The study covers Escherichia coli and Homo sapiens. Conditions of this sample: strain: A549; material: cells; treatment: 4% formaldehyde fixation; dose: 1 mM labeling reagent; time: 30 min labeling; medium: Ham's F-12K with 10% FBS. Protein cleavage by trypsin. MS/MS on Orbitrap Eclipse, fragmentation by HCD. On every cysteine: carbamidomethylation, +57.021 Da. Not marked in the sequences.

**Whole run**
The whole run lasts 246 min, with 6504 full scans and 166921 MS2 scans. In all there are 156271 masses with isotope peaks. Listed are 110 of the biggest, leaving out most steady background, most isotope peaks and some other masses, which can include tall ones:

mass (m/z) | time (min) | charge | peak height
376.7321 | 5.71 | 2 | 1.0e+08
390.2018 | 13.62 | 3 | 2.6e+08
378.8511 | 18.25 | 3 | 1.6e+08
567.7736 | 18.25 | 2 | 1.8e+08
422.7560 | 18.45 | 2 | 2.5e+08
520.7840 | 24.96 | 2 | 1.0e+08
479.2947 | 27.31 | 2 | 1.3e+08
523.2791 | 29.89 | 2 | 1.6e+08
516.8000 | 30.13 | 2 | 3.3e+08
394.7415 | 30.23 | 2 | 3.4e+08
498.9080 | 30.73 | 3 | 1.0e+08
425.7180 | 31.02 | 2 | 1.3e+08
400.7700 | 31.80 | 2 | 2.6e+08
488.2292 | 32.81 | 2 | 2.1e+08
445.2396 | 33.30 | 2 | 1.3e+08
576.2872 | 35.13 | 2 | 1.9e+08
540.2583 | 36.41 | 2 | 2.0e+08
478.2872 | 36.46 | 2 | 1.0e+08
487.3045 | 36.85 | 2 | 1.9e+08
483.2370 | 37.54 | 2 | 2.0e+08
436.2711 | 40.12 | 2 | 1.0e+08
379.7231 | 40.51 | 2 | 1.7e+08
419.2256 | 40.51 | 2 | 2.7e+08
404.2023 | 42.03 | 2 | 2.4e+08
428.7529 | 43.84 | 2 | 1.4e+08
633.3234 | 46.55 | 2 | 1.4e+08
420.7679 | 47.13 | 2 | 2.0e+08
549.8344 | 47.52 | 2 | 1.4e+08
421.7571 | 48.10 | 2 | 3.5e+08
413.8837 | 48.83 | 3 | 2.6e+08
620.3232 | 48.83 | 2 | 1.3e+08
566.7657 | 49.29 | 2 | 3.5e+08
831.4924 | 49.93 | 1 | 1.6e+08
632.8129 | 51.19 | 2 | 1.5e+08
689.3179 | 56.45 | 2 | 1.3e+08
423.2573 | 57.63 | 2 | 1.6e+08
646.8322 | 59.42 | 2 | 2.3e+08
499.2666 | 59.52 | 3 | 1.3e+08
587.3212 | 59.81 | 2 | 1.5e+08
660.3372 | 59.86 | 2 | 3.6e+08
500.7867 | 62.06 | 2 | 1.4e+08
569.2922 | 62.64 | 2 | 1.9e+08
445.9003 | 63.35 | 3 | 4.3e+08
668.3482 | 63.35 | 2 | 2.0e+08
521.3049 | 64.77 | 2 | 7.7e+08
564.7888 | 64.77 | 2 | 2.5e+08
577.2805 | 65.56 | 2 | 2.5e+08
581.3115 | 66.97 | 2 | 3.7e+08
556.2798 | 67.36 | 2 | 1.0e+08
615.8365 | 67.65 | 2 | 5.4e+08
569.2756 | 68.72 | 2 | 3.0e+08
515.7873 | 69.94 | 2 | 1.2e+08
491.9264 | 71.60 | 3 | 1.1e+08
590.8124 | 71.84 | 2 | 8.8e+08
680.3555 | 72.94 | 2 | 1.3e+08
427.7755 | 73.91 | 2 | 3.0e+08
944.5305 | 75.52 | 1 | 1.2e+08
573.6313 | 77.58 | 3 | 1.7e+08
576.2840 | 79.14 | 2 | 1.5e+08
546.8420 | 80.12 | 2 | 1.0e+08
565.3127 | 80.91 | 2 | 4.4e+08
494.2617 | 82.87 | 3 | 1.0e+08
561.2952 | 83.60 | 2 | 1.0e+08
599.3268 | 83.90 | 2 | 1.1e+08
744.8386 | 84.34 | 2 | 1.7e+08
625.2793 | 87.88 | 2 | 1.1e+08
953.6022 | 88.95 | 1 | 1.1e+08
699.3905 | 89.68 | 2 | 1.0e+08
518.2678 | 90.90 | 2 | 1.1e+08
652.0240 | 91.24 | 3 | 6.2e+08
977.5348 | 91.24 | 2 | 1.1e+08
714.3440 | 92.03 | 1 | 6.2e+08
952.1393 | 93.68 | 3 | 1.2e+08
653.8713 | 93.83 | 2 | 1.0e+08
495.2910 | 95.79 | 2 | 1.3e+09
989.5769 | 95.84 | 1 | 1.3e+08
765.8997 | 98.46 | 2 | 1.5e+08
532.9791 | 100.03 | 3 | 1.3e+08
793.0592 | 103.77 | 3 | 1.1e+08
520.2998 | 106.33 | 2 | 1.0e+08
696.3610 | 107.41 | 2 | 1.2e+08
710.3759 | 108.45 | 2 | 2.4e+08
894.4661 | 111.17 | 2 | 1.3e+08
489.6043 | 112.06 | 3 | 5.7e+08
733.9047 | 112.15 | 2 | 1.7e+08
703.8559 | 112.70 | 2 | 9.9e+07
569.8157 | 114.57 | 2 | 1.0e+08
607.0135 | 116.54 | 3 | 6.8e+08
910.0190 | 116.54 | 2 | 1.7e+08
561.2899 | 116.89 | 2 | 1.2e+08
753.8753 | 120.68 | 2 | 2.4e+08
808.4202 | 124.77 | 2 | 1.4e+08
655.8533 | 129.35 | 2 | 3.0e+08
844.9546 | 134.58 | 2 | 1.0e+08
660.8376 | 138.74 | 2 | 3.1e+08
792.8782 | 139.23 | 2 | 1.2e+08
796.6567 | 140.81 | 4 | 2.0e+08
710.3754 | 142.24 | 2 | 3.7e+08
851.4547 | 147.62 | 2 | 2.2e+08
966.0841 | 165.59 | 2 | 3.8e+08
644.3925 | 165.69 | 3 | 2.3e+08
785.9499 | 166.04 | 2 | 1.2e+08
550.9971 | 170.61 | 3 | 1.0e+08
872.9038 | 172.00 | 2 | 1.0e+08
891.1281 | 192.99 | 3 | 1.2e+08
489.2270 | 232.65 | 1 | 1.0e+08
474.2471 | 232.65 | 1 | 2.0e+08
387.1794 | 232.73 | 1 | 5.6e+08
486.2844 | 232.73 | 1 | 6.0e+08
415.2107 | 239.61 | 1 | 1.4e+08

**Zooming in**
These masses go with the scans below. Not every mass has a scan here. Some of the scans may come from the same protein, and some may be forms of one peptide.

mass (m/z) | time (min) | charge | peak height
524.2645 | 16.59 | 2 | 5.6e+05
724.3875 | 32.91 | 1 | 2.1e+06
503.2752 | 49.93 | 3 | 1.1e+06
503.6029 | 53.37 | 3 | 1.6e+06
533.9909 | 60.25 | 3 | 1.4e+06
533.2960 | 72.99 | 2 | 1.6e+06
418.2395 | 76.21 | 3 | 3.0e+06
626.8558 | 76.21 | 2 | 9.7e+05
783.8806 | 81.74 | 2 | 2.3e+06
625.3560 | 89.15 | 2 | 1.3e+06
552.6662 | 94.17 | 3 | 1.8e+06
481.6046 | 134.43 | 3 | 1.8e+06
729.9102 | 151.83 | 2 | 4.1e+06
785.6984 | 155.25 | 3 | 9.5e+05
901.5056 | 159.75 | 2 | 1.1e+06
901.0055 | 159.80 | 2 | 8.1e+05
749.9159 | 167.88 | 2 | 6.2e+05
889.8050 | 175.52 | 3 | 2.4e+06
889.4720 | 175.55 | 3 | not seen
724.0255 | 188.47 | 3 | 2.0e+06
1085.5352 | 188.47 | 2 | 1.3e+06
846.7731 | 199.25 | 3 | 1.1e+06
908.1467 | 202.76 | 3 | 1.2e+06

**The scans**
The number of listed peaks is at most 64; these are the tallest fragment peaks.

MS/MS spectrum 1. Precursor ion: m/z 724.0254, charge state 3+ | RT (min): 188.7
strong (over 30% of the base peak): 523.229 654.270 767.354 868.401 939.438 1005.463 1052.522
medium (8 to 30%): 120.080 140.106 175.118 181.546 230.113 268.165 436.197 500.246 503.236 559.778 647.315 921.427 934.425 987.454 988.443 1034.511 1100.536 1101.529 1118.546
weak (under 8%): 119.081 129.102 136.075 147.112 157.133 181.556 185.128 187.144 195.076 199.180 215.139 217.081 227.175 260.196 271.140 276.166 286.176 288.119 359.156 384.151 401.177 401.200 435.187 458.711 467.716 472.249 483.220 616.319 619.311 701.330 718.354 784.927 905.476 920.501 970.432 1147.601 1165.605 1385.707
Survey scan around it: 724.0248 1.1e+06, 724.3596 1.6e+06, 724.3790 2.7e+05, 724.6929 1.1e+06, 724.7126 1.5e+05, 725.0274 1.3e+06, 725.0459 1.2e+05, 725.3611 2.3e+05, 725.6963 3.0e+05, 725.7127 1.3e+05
Ion assignments:
175.12	y1
276.17	y2
436.20	y3
523.23	y4
654.27	y5
767.35	y6
868.40	y7
939.44	y8
1052.52	y9
1165.61	y10
230.11	b2
401.18	b4
500.25	b5
647.32	b6
718.35	b7
934.43	b9
1005.46	b10
1118.55	b11
921.43	y8-H2O
1034.51	y9-H2O
1147.60	y10-H2O
384.15	b4-NH3
483.22	b5-NH3
701.33	b7-NH3
987.45	b10-H2O
988.44	b10-NH3
1100.54	b11-H2O
1101.53	b11-NH3
1385.71	b14-H2O
472.25	a5
157.13	internal-AI-CO
185.13	internal-AI
187.14	internal-TL-CO
199.18	internal-IL-CO
215.14	internal-TL
217.08	internal-TD
227.18	internal-IL
268.17	internal-LAT-H2O
271.14	internal-GNV
286.18	internal-LAT
288.12	internal-ATD
359.16	internal-ATDA
401.20	internal-TDAI
435.19	internal-FATD
120.08	F immonium
Possible identities:
  TQGNVFATDAILATLMSCTR	99%

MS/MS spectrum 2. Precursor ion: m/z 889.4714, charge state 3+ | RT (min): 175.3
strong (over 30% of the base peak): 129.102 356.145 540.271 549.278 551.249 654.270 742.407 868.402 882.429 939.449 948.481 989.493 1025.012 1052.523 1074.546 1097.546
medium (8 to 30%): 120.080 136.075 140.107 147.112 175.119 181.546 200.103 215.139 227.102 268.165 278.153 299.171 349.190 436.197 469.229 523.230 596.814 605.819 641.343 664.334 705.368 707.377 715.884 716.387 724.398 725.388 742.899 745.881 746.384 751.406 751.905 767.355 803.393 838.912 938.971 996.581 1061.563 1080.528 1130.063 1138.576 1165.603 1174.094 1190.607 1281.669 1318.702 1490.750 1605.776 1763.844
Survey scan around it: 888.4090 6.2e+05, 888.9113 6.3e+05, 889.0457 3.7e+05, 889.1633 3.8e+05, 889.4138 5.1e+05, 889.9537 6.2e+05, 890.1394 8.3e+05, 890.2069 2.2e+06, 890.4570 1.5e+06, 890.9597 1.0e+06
Ion assignments:
175.12	y1
436.20	y3
523.23	y4
654.27	y5
767.36	y6
868.40	y7
939.45	y8
1052.52	y9
1165.60	y10
996.58	b9
715.88	b13(2+)
751.41	b14(2+)
707.38	b13-NH3(2+)
742.41	b14-H2O(2+)
742.90	b14-NH3(2+)
120.08	F immonium
716.39	b13(2+) M+1
751.91	b14(2+) M+1
Possible identities:
  KLAK[+56.0262]TQGNVFATDAILATLMSCTR	25%
  K[+56.0262]LAKTQGNVFATDAILATLMSCTR	10%
Too few site-determining ions to place the modification firmly.

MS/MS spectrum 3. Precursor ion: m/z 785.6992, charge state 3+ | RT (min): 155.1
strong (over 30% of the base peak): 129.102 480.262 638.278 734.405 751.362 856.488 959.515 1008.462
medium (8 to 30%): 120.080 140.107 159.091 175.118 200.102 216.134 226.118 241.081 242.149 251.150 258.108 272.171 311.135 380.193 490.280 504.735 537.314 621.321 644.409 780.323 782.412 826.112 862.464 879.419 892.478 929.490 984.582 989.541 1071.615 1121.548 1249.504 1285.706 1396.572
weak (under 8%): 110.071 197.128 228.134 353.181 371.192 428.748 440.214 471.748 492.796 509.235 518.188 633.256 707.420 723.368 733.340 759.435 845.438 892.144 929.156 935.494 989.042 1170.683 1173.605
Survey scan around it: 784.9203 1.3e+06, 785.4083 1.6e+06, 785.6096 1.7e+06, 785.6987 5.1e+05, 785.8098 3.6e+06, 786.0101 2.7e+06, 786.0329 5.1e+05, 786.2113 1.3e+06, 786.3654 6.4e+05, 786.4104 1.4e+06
Ion assignments:
175.12	y1
490.28	y3
621.32	y4
734.41	y5
862.46	y6
959.52	y7
480.26	y7(2+)
518.19	b4
1249.50	b10
1396.57	b11
845.44	y6-NH3
471.75	y7-NH3(2+)
120.08	F immonium
159.09	W immonium
Possible identities:
  SDWEVKEEMDFPQLMK[+56.0262]MR	40%

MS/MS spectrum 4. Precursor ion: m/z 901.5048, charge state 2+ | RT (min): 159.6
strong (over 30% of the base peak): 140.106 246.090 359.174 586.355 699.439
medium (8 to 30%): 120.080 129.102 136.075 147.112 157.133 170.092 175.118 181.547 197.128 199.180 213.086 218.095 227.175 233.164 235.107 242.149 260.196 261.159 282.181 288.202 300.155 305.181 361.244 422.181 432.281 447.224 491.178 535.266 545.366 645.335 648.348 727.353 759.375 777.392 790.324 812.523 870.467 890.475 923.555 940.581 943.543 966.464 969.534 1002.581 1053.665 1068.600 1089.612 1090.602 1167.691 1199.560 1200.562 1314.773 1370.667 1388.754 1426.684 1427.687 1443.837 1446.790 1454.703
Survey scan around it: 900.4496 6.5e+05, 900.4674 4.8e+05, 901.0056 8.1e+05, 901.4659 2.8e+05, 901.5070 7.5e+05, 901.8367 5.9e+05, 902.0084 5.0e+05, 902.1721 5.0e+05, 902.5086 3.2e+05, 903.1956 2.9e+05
Ion assignments:
147.11	y1
305.18	y3
586.36	y5
699.44	y6
812.52	y7
940.58	y8
1053.67	y9
1314.77	y11
246.09	b2
359.17	b3
129.10	y1-H2O
923.56	y8-NH3
218.10	a2
120.08	F immonium
Possible identities:
  NMLQFNLQILPK[+56.0262]SAK isolated at M+1	90%

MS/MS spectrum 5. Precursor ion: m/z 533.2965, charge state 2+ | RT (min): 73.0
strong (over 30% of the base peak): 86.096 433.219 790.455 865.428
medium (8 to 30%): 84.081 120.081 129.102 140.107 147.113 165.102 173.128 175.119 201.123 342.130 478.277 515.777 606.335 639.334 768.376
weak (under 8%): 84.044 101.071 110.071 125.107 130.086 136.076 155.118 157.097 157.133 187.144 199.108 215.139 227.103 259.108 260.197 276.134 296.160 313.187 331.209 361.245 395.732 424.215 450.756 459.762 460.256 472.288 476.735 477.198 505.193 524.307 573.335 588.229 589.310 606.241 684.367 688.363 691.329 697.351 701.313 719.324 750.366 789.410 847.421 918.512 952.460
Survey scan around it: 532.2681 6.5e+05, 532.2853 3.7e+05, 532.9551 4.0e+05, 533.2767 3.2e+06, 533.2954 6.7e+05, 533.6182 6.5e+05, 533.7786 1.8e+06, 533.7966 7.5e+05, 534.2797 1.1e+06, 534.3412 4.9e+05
Ion assignments:
175.12	y1
331.21	y3
478.28	y4
606.34	y5
790.46	y6
395.73	y6(2+)
918.51	y7
459.76	y7(2+)
276.13	b2
460.26	b3
589.31	y5-NH3
259.11	b2-NH3
84.04	Q-NH3 immonium
101.07	Q immonium
120.08	F immonium
Possible identities:
  FQK[+56.0262]QFGVR	90%

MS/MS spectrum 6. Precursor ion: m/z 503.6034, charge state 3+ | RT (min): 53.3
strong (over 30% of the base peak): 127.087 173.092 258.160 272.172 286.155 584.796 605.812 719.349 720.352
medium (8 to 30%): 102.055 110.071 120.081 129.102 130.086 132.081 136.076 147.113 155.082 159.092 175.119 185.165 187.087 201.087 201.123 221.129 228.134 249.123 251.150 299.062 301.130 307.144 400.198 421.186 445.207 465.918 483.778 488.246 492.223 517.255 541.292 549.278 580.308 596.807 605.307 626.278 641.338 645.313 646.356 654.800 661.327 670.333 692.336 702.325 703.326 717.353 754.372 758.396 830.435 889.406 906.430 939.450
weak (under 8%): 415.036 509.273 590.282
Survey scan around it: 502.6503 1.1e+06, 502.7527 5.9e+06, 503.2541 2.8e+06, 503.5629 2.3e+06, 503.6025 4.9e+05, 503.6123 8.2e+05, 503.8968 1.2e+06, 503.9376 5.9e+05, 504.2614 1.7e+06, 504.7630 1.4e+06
Ion assignments:
147.11	y1
626.28	y5
754.37	y6
549.28	y9(2+)
584.80	y10(2+)
641.34	y11(2+)
228.13	b3
129.10	y1-H2O
130.09	y1-NH3
102.06	E immonium
136.08	Y immonium
Possible identities:
  GAVIATELKN[+0.9840]NSYK	45%
  GAVIATELKNN[+0.9840]SYK	45%
Too few site-determining ions to place the modification firmly.

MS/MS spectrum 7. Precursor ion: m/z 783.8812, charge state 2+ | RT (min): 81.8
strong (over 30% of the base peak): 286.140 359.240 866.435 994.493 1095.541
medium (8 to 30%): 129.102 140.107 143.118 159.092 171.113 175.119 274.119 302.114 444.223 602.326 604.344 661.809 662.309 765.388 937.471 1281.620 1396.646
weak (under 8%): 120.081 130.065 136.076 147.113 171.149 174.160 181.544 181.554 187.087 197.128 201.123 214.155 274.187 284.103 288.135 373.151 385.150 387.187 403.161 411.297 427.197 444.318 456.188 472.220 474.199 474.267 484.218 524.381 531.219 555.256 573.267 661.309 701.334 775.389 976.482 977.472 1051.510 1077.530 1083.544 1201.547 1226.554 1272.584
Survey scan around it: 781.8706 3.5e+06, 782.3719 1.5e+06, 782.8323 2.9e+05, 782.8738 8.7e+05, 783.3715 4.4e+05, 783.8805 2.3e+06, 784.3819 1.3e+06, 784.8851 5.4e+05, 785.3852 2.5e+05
Ion assignments:
175.12	y1
359.24	y2
474.27	y3
602.33	y4
765.39	y5
866.44	y6
937.47	y7
994.49	y8
1095.54	y9
1281.62	y10
1396.65	y11
171.11	b2
286.14	b3
472.22	b4
573.27	b5
976.48	y8-H2O
977.47	y8-NH3
1077.53	y9-H2O
555.26	b5-H2O
143.12	a2
444.22	a4
274.12	internal-DW-CO
288.14	internal-WT
302.11	internal-DW
373.15	internal-ADW
385.15	internal-DWT-H2O
403.16	internal-DWT
474.20	internal-ADWT
136.08	Y immonium
159.09	W immonium
Possible identities:
  VADWTGATYQDK[+56.0262]R	90%

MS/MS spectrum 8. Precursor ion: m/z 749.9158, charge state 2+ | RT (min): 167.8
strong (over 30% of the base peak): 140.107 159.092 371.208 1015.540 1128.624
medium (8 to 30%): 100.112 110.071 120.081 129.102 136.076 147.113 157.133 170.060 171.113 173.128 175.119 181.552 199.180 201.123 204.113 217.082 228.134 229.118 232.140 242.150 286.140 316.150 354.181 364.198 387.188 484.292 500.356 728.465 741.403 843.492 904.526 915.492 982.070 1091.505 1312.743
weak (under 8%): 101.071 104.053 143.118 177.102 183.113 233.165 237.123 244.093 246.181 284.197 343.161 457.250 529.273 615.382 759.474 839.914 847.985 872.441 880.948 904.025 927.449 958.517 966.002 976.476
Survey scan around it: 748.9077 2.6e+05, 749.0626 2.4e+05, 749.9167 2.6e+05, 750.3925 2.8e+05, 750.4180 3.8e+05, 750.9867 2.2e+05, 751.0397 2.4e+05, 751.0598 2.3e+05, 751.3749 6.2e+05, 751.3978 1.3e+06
Ion assignments:
175.12	y1
500.36	y4
615.38	y5
728.47	y6
843.49	y7
958.52	y8
1015.54	y9
1128.62	y10
1312.74	y11
371.21	b2
484.29	b3
354.18	b2-NH3
741.40	p-NH3(2+)
143.12	internal-LG-CO
171.11	internal-LG
201.12	internal-DI-CO
229.12	internal-DI
286.14	internal-LGD
159.09	W immonium
Possible identities:
  WK[+56.0262]LGDDIDLIVR	90%

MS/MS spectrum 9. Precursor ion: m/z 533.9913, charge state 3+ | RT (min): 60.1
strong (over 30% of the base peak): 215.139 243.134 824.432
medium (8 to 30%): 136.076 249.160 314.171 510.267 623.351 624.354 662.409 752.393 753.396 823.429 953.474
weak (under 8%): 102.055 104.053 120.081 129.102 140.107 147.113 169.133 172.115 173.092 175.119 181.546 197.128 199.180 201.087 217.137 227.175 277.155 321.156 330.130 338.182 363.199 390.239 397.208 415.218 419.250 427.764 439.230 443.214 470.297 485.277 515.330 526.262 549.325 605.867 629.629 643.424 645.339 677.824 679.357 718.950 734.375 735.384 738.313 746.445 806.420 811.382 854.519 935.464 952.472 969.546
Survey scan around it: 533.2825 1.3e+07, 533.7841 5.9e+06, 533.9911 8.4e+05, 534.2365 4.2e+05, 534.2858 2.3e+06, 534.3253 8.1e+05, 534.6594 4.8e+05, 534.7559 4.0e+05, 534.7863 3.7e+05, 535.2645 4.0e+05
Ion assignments:
175.12	y1
515.33	y4
643.42	y5
854.52	y7
427.76	y7(2+)
969.55	y8
485.28	y8(2+)
549.33	y9(2+)
605.87	y10(2+)
662.41	y11(2+)
718.95	y12(2+)
277.16	b2
390.24	b3
746.45	b6
419.25	y7-NH3(2+)
249.16	a2
136.08	Y immonium
Possible identities:
  YLILKDPNKQVIR	99%
Likely co-fragmented peptide: LEAEIATYR, 2+, precursor 533.28. Ions: b2 243.13, b3 314.17, y2 338.18, y3 439.23, b4 443.21, y4 510.27, y5 623.35, y6 752.39, y7 823.43, y8 952.47

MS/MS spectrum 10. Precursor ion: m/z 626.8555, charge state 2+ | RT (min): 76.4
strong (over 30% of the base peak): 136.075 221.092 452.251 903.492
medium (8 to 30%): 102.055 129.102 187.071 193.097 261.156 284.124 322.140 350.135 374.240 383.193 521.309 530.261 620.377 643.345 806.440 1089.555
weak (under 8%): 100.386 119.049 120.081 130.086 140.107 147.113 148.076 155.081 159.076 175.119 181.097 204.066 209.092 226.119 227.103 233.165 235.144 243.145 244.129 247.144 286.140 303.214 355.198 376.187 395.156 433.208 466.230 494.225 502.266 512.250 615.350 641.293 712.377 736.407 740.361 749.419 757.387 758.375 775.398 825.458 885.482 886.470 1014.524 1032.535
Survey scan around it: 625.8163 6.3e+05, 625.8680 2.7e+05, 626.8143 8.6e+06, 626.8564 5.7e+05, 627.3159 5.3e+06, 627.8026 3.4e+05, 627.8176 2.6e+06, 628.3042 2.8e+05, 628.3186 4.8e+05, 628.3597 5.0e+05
Ion assignments:
175.12	y1
303.21	y2
712.38	y5
825.46	y6
244.13	b3
226.12	b3-H2O
129.10	a2
120.08	F immonium
Possible identities:
  VGSK[+56.0262]LFFDKR	35%
  GTFANIKLFNK	5%
More than one peptide fits the precursor and some of the fragments.

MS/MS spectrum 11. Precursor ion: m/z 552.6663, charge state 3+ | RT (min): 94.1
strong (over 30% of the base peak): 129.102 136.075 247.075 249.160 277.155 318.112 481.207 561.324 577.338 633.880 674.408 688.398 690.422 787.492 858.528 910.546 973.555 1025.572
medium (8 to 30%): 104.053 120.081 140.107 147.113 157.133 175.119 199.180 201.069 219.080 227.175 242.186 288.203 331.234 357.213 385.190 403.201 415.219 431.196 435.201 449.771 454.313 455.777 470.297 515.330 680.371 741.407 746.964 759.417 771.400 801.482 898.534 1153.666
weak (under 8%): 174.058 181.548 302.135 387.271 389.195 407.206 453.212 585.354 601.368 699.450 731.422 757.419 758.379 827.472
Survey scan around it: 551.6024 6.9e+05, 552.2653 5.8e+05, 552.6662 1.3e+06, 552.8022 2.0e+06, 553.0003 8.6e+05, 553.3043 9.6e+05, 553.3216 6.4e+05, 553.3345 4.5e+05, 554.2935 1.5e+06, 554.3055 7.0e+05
Relative to scan 9, the neutral mass is about 56.02 Da heavier. Recurring here: scan 9's b2, y1 and y4. Shifted by that mass, divided by the ion's charge: scan 9's y5 to 699.45, y7 to 910.55, y7(2+) to 455.78, y8 to 1025.57, y9(2+) to 577.34.
Ion assignments:
175.12	y1
288.20	y2
387.27	y3
515.33	y4
699.45	y5
910.55	y7
455.78	y7(2+)
1025.57	y8
1153.67	y9
577.34	y9(2+)
633.88	y10(2+)
690.42	y11(2+)
746.96	y12(2+)
277.16	b2
249.16	a2
357.21	internal-LKD
470.30	internal-ILKD
136.08	Y immonium
Possible identities:
  YLILKDPNK[+56.0262]QVIR	90%

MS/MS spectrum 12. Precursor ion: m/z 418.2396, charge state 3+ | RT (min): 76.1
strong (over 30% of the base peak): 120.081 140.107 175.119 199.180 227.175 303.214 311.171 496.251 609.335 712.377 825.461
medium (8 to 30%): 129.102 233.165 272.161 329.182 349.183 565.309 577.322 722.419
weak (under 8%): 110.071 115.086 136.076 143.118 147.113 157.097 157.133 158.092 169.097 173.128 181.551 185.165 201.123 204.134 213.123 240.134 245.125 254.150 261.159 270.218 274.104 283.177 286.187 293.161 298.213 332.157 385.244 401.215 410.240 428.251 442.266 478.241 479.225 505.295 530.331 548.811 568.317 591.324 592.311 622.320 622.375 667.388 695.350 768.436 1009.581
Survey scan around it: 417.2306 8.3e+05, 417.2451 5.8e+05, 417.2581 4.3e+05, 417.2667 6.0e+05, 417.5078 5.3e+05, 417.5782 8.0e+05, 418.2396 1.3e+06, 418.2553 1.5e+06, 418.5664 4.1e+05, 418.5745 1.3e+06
Ion assignments:
175.12	y1
303.21	y2
565.31	y4
712.38	y5
825.46	y6
1009.58	y7
505.30	y7(2+)
548.81	y8(2+)
577.32	y9(2+)
157.10	b2
428.25	b4
158.09	y1-NH3
286.19	y2-NH3
401.22	y3-NH3
695.35	y5-NH3
568.32	y9-H2O(2+)
410.24	b4-H2O
129.10	a2
311.17	internal-GSK[+56.0262]-H2O
329.18	internal-GSK[+56.0262]
385.24	internal-SK[+56.0262]L
442.27	internal-GSK[+56.0262]L
120.08	F immonium
Possible identities:
  VGSK[+56.0262]LFFDKR	90%

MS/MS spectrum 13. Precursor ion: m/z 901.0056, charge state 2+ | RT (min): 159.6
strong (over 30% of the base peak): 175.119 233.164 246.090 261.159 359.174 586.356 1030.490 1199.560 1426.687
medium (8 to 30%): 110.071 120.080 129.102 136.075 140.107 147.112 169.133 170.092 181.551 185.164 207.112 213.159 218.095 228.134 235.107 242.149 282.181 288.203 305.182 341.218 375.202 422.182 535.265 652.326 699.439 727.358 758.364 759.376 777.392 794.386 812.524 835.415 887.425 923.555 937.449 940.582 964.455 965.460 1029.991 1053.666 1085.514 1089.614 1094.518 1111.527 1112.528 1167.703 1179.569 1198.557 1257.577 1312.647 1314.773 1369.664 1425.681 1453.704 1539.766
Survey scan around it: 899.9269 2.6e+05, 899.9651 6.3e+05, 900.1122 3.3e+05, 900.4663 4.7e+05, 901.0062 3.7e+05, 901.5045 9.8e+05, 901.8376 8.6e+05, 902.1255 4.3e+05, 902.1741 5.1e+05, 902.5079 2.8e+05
Ion assignments:
147.11	y1
305.18	y3
586.36	y5
699.44	y6
812.52	y7
940.58	y8
1053.67	y9
1167.70	y10
1314.77	y11
246.09	b2
359.17	b3
129.10	y1-H2O
923.56	y8-NH3
218.10	a2
375.20	internal-FNL
120.08	F immonium
Possible identities:
  NMLQFNLQILPK[+56.0262]SAK	90%

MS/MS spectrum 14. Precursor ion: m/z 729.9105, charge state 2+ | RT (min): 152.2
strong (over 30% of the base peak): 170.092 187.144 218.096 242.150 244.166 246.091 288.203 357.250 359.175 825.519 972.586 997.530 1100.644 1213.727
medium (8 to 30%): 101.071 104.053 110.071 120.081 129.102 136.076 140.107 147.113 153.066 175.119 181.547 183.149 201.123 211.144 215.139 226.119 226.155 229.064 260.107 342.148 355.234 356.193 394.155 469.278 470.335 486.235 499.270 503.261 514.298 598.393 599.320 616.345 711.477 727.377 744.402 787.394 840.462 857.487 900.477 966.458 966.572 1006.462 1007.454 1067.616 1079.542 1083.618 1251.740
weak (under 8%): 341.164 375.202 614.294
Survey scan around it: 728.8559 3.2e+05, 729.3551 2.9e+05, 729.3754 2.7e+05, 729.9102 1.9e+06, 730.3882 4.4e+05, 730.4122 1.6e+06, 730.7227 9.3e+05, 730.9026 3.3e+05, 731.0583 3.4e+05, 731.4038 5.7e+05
Relative to scan 13, this peptide measures about 342.19 Da lighter. Recurring here: scan 13's b2, b3 and y1. Shifted by that mass: scan 13's y5 to 244.17 (y2 here), y6 to 357.25 (y3 here), y7 to 470.34 (y4 here), y8 to 598.39 (y5 here), y9 to 711.48 (y6 here).
Ion assignments:
147.11	y1
244.17	y2
357.25	y3
470.34	y4
598.39	y5
711.48	y6
825.52	y7
972.59	y8
1100.64	y9
1213.73	y10
246.09	b2
359.18	b3
129.10	y1-H2O
226.16	y2-H2O
1083.62	y9-NH3
229.06	b2-NH3
341.16	b3-H2O
342.15	b3-NH3
218.10	a2
183.15	internal-LP-CO
211.14	internal-LP
242.15	internal-LQ
355.23	internal-LQI
356.19	internal-NLQ
375.20	internal-FNL
469.28	internal-NLQI
503.26	internal-LQFN
101.07	Q immonium
104.05	M immonium
120.08	F immonium
Possible identities:
  NMLQFNLQILPK	99%
Likely co-fragmented peptide: MKDSYIEVLLPLGSEPELR, 3+, precursor 730.39. Ions: y1 175.12, y2 288.20, y4 514.30, y7 787.39, y8 900.48, b8 966.46, y9 997.53, b9 1079.54

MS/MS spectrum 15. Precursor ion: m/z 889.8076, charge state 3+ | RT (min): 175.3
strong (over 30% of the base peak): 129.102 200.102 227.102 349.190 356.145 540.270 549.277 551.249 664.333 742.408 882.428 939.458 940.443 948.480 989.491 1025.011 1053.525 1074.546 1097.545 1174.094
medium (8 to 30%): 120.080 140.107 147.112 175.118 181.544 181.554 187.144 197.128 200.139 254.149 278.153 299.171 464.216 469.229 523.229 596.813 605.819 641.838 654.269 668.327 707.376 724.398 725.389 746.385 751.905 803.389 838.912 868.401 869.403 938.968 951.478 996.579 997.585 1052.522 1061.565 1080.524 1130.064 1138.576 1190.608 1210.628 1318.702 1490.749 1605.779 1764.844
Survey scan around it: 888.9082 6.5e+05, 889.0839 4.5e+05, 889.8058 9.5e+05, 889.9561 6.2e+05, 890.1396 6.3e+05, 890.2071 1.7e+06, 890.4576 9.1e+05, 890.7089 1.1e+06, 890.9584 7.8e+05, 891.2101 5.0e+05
Ion assignments:
175.12	y1
523.23	y4
654.27	y5
868.40	y7
1052.52	y9
996.58	b9
707.38	b13-NH3(2+)
120.08	F immonium
869.40	y7 M+1
997.59	b9 M+1
1053.53	y9 M+1
Possible identities:
  K[+56.0262]LAKTQGNVFATDAILATLMSCTR isolated at M+1	20%
  KLAK[+56.0262]TQGNVFATDAILATLMSCTR isolated at M+1	15%
Too few site-determining ions to place the modification firmly.

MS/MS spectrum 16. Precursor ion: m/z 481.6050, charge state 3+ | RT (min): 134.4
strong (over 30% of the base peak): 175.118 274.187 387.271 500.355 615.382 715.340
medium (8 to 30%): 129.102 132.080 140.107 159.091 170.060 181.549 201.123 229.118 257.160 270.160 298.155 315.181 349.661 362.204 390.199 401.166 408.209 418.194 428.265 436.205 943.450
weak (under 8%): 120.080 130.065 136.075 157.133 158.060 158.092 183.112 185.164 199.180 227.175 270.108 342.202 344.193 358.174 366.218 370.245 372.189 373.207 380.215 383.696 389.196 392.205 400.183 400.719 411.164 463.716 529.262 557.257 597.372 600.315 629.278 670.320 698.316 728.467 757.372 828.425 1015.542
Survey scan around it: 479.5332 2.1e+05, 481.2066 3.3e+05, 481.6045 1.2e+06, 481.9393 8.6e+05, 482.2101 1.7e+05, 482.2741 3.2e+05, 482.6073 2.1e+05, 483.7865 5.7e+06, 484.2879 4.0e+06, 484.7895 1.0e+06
Relative to scan 8, this peptide measures about 56.02 Da lighter. The peaks in common include that scan's y1, y4, y5, y6 and y9. Moved by the same mass: that scan's b2 to 315.18, b3 to 428.27.
Ion assignments:
175.12	y1
274.19	y2
387.27	y3
500.36	y4
615.38	y5
728.47	y6
1015.54	y9
315.18	b2
158.09	b2(2+)
428.27	b3
600.32	b5
715.34	b6
358.17	b6(2+)
828.43	b7
943.45	b8
257.16	y2-NH3
370.25	y3-NH3
597.37	y5-H2O
298.16	b2-NH3
698.32	b6-NH3
349.66	b6-NH3(2+)
463.72	b8-NH3(2+)
199.18	internal-LI-CO
201.12	internal-DI-CO
227.18	internal-LI
229.12	internal-DI
342.20	internal-IDL
401.17	internal-LGDD
159.09	W immonium
Possible identities:
  WKLGDDIDLIVR	99%

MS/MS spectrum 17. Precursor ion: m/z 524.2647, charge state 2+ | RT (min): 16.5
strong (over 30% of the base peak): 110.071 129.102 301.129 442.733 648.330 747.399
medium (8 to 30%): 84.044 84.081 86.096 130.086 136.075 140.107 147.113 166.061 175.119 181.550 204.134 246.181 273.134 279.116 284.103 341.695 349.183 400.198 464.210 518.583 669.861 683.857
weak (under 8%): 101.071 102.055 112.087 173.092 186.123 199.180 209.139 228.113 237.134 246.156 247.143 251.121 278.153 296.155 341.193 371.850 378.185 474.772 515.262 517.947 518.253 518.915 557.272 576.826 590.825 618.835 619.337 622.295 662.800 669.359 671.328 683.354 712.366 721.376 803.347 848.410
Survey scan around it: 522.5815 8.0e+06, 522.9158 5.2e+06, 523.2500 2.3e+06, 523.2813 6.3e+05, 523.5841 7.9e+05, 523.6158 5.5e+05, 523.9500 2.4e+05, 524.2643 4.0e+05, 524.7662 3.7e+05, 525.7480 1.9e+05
Ion assignments:
175.12	y1
349.18	y3
464.21	y4
648.33	y5
747.40	y6
442.73	y7(2+)
301.13	b2
400.20	b3
273.13	a2
515.26	p-H2O(2+)
209.14	internal-HV-CO
237.13	internal-HV
110.07	H immonium
112.09	R-NH3 immonium
136.08	Y immonium
Possible identities:
  YHVK[+56.0262]DSSR	90%

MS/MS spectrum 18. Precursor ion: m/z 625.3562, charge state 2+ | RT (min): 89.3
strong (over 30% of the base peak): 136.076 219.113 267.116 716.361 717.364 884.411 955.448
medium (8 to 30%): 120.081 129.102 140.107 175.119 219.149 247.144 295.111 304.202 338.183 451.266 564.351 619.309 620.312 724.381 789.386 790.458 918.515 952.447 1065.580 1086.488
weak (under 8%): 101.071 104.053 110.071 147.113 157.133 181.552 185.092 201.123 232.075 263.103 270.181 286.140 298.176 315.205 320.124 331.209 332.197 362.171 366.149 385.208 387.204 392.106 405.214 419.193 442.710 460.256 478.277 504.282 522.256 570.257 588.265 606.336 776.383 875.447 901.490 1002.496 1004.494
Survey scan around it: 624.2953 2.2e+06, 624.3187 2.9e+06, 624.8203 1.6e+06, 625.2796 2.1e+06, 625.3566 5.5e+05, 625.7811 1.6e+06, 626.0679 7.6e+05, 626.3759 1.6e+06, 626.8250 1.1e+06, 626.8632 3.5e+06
Relative to scan 5, the neutral mass is about 184.12 Da heavier. Shared peaks include scan 5's y1, y3, y4, y5, y6 and y7. Moved by the same mass: scan 5's b2 to 460.26 (b3 here).
Ion assignments:
175.12	y1
331.21	y3
478.28	y4
606.34	y5
790.46	y6
918.52	y7
1065.58	y8
332.20	b2
460.26	b3
901.49	b6-H2O
157.13	a1
304.20	a2
101.07	Q immonium
120.08	F immonium
Possible identities:
  K[+56.0262]FQK[+56.0262]QFGVR	75%

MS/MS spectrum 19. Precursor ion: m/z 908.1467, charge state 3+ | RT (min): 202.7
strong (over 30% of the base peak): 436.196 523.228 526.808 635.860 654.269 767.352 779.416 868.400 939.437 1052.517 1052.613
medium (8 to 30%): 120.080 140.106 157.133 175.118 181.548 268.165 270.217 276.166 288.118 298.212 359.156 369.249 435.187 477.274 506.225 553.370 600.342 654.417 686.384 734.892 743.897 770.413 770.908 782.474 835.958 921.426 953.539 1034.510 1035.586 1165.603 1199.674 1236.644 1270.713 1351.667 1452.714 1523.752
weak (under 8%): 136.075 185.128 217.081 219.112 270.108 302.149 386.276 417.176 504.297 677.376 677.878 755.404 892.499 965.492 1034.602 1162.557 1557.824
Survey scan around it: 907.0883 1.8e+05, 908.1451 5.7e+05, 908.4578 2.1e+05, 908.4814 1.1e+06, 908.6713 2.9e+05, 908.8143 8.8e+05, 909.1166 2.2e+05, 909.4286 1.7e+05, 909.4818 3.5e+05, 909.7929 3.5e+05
Compared with scan 1, the neutral mass is about 552.36 Da heavier. Shared peaks include scan 1's y3, y4, y5, y6, y7, y8, y9 and y10. Moved by the same mass: scan 1's b2 to 782.47 (b6 here), b4 to 953.54 (b8 here), b5 to 1052.61 (b9 here), b6 to 1199.67 (b10 here), b7 to 1270.71 (b11 here).
Ion assignments:
175.12	y1
276.17	y2
436.20	y3
523.23	y4
654.27	y5
767.35	y6
868.40	y7
939.44	y8
1052.52	y9
1165.60	y10
1236.64	y11
1351.67	y12
1452.71	y13
1523.75	y14
185.13	b1
298.21	b2
369.25	b3
553.37	b4
654.42	b5
782.47	b6
953.54	b8
477.27	b8(2+)
1052.61	b9
526.81	b9(2+)
1199.67	b10
600.34	b10(2+)
1270.71	b11
635.86	b11(2+)
686.38	b12(2+)
743.90	b13(2+)
1557.82	b14
779.42	b14(2+)
835.96	b15(2+)
892.50	b16(2+)
921.43	y8-H2O
1034.51	y9-H2O
1034.60	b9-H2O
1035.59	b9-NH3
677.38	b12-H2O(2+)
734.89	b13-H2O(2+)
770.41	b14-H2O(2+)
770.91	b14-NH3(2+)
157.13	a1
270.22	a2
217.08	internal-TD
219.11	internal-FA
270.11	internal-ATD-H2O
288.12	internal-ATD
359.16	internal-ATDA
435.19	internal-FATD
120.08	F immonium
677.88	b12-H2O(2+) M+1
Possible identities:
  [+56.0262]-KLAK[+56.0262]TQGNVFATDAILATLMSCTR	90%

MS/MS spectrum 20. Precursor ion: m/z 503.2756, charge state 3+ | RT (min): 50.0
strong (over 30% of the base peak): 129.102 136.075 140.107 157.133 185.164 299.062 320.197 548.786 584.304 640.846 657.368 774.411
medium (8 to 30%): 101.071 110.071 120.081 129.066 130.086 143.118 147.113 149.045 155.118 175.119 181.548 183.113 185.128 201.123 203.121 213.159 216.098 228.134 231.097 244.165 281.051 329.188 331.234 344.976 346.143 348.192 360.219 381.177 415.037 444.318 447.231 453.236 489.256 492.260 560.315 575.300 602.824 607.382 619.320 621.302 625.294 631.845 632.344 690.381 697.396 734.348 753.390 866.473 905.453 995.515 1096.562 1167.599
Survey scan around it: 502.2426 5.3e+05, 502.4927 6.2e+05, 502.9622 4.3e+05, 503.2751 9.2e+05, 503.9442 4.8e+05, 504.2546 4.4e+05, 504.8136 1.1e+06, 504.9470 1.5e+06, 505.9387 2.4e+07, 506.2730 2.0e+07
Ion assignments:
147.11	y1
625.29	y5
753.39	y6
866.47	y7
995.52	y8
1096.56	y9
548.79	y9(2+)
1167.60	y10
584.30	y10(2+)
640.85	y11(2+)
690.38	y12(2+)
129.07	b2
228.13	b3
129.10	y1-H2O
130.09	y1-NH3
489.26	y8-H2O(2+)
575.30	y10-H2O(2+)
631.85	y11-H2O(2+)
101.07	a2
136.08	Y immonium
632.34	y11-H2O(2+) M+1
Possible identities:
  GAVIATELKNNSYK	99%

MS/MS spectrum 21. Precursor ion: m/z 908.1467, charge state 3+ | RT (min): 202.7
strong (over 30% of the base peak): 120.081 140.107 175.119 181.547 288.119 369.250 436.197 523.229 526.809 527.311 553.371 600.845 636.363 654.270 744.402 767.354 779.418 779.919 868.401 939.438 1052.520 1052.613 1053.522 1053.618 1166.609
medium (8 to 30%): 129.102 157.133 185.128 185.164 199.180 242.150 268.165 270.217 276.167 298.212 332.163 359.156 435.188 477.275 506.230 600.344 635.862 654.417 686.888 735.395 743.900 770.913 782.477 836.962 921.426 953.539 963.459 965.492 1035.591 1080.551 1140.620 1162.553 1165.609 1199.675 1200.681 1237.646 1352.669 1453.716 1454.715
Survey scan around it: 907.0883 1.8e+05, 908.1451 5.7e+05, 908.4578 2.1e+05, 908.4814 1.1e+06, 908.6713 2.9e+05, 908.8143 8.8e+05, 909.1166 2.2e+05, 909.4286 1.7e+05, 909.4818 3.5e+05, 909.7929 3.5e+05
Same precursor as scan 19 and at about the same time. Recurring here: that scan's y3, y4, y5, y6, y7, y8, y9 and y10.
Ion assignments:
175.12	y1
276.17	y2
436.20	y3
523.23	y4
654.27	y5
767.35	y6
868.40	y7
939.44	y8
1052.52	y9
1165.61	y10
185.13	b1
298.21	b2
369.25	b3
553.37	b4
654.42	b5
782.48	b6
953.54	b8
477.28	b8(2+)
1052.61	b9
526.81	b9(2+)
1199.68	b10
600.34	b10(2+)
635.86	b11(2+)
743.90	b13(2+)
779.42	b14(2+)
921.43	y8-H2O
1035.59	b9-NH3
157.13	a1
270.22	a2
288.12	internal-ATD
332.16	internal-LMS
359.16	internal-ATDA
435.19	internal-FATD
120.08	F immonium
527.31	b9(2+) M+1
600.85	b10(2+) M+1
744.40	b13(2+) M+1
779.92	b14(2+) M+1
1053.52	y9 M+1
1053.62	b9 M+1
1166.61	y10 M+1
1200.68	b10 M+1
Possible identities:
  [+56.0262]-KLAK[+56.0262]TQGNVFATDAILATLMSCTR	80%
  K[+56.0262]LAK[+56.0262]TQGNVFATDAILATLMSCTR	5%
Too few site-determining ions to place the modification firmly.

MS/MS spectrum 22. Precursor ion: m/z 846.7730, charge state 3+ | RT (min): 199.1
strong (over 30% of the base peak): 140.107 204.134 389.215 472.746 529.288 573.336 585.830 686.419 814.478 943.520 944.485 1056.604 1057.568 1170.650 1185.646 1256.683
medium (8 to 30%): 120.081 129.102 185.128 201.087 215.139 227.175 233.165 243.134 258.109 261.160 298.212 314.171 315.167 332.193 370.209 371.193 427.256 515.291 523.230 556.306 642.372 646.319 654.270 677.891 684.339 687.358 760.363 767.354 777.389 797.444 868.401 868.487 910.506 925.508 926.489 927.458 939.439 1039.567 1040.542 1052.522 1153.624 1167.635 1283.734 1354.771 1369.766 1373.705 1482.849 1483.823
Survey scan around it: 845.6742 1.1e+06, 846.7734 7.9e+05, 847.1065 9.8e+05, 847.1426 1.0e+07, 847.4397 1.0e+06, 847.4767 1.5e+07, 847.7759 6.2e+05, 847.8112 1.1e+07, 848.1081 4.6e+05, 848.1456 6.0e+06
Ion assignments:
523.23	y4
654.27	y5
767.35	y6
868.40	y7
939.44	y8
1052.52	y9
185.13	b2
868.49	b8
1373.71	b13
687.36	b13(2+)
120.08	F immonium
Possible identities:
  LAK[+56.0262]TQGNVFATDAILATLMSCTR	30%

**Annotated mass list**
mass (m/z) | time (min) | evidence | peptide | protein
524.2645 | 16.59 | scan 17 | YHVK[+56.0262]DSSR | EIF3D
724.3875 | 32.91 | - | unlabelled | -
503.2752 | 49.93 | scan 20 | GAVIATELKNNSYK | EIF3D
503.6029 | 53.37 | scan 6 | GAVIATELKN[+0.9840]NSYK (site uncertain) | EIF3D
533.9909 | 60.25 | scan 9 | YLILKDPNKQVIR | EIF3D
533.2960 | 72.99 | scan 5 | FQK[+56.0262]QFGVR | EIF3D
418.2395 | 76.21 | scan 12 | VGSK[+56.0262]LFFDKR | EIF3D
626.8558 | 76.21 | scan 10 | VGSK[+56.0262]LFFDKR (only a guess) | EIF3D, if the peptide is right
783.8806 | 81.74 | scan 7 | VADWTGATYQDK[+56.0262]R | EIF3D
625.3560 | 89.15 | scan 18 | K[+56.0262]FQK[+56.0262]QFGVR (uncertain) | EIF3D, if the peptide is right
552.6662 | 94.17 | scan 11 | YLILKDPNK[+56.0262]QVIR | EIF3D
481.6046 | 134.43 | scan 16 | WKLGDDIDLIVR | EIF3D
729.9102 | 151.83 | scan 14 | NMLQFNLQILPK | EIF3D
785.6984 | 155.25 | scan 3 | SDWEVKEEMDFPQLMK[+56.0262]MR (only a guess) | EIF3D, if the peptide is right
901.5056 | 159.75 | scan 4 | NMLQFNLQILPK[+56.0262]SAK isolated at M+1 | EIF3D
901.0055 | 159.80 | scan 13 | NMLQFNLQILPK[+56.0262]SAK | EIF3D
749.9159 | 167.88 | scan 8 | WK[+56.0262]LGDDIDLIVR | EIF3D
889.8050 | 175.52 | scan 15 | K[+56.0262]LAKTQGNVFATDAILATLMSCTR isolated at M+1 (only a guess) | EIF3D, if the peptide is right
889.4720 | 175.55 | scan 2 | KLAK[+56.0262]TQGNVFATDAILATLMSCTR (only a guess) | EIF3D, if the peptide is right
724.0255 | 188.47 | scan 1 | TQGNVFATDAILATLMSCTR | EIF3D
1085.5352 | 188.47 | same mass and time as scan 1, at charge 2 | TQGNVFATDAILATLMSCTR | EIF3D
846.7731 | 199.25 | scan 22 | LAK[+56.0262]TQGNVFATDAILATLMSCTR (only a guess) | EIF3D, if the peptide is right
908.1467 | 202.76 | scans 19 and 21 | [+56.0262]-KLAK[+56.0262]TQGNVFATDAILATLMSCTR | EIF3D

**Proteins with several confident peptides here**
- Scans 1, 4, 5, 6, 7, 8, 9, 11, 12, 13, 14, 16, 17, 19, 20 and 21: 11 peptides of Eukaryotic translation initiation factor 3 subunit D (EIF3D, O15371). These scans cover residues 42-54, 113-127, 140-147, 237-260, 272-281, 363-374, 418-431, 455-462 and 506-518 of its 548 residues. Scans 2, 3, 10, 15, 18 and 22 may belong here too.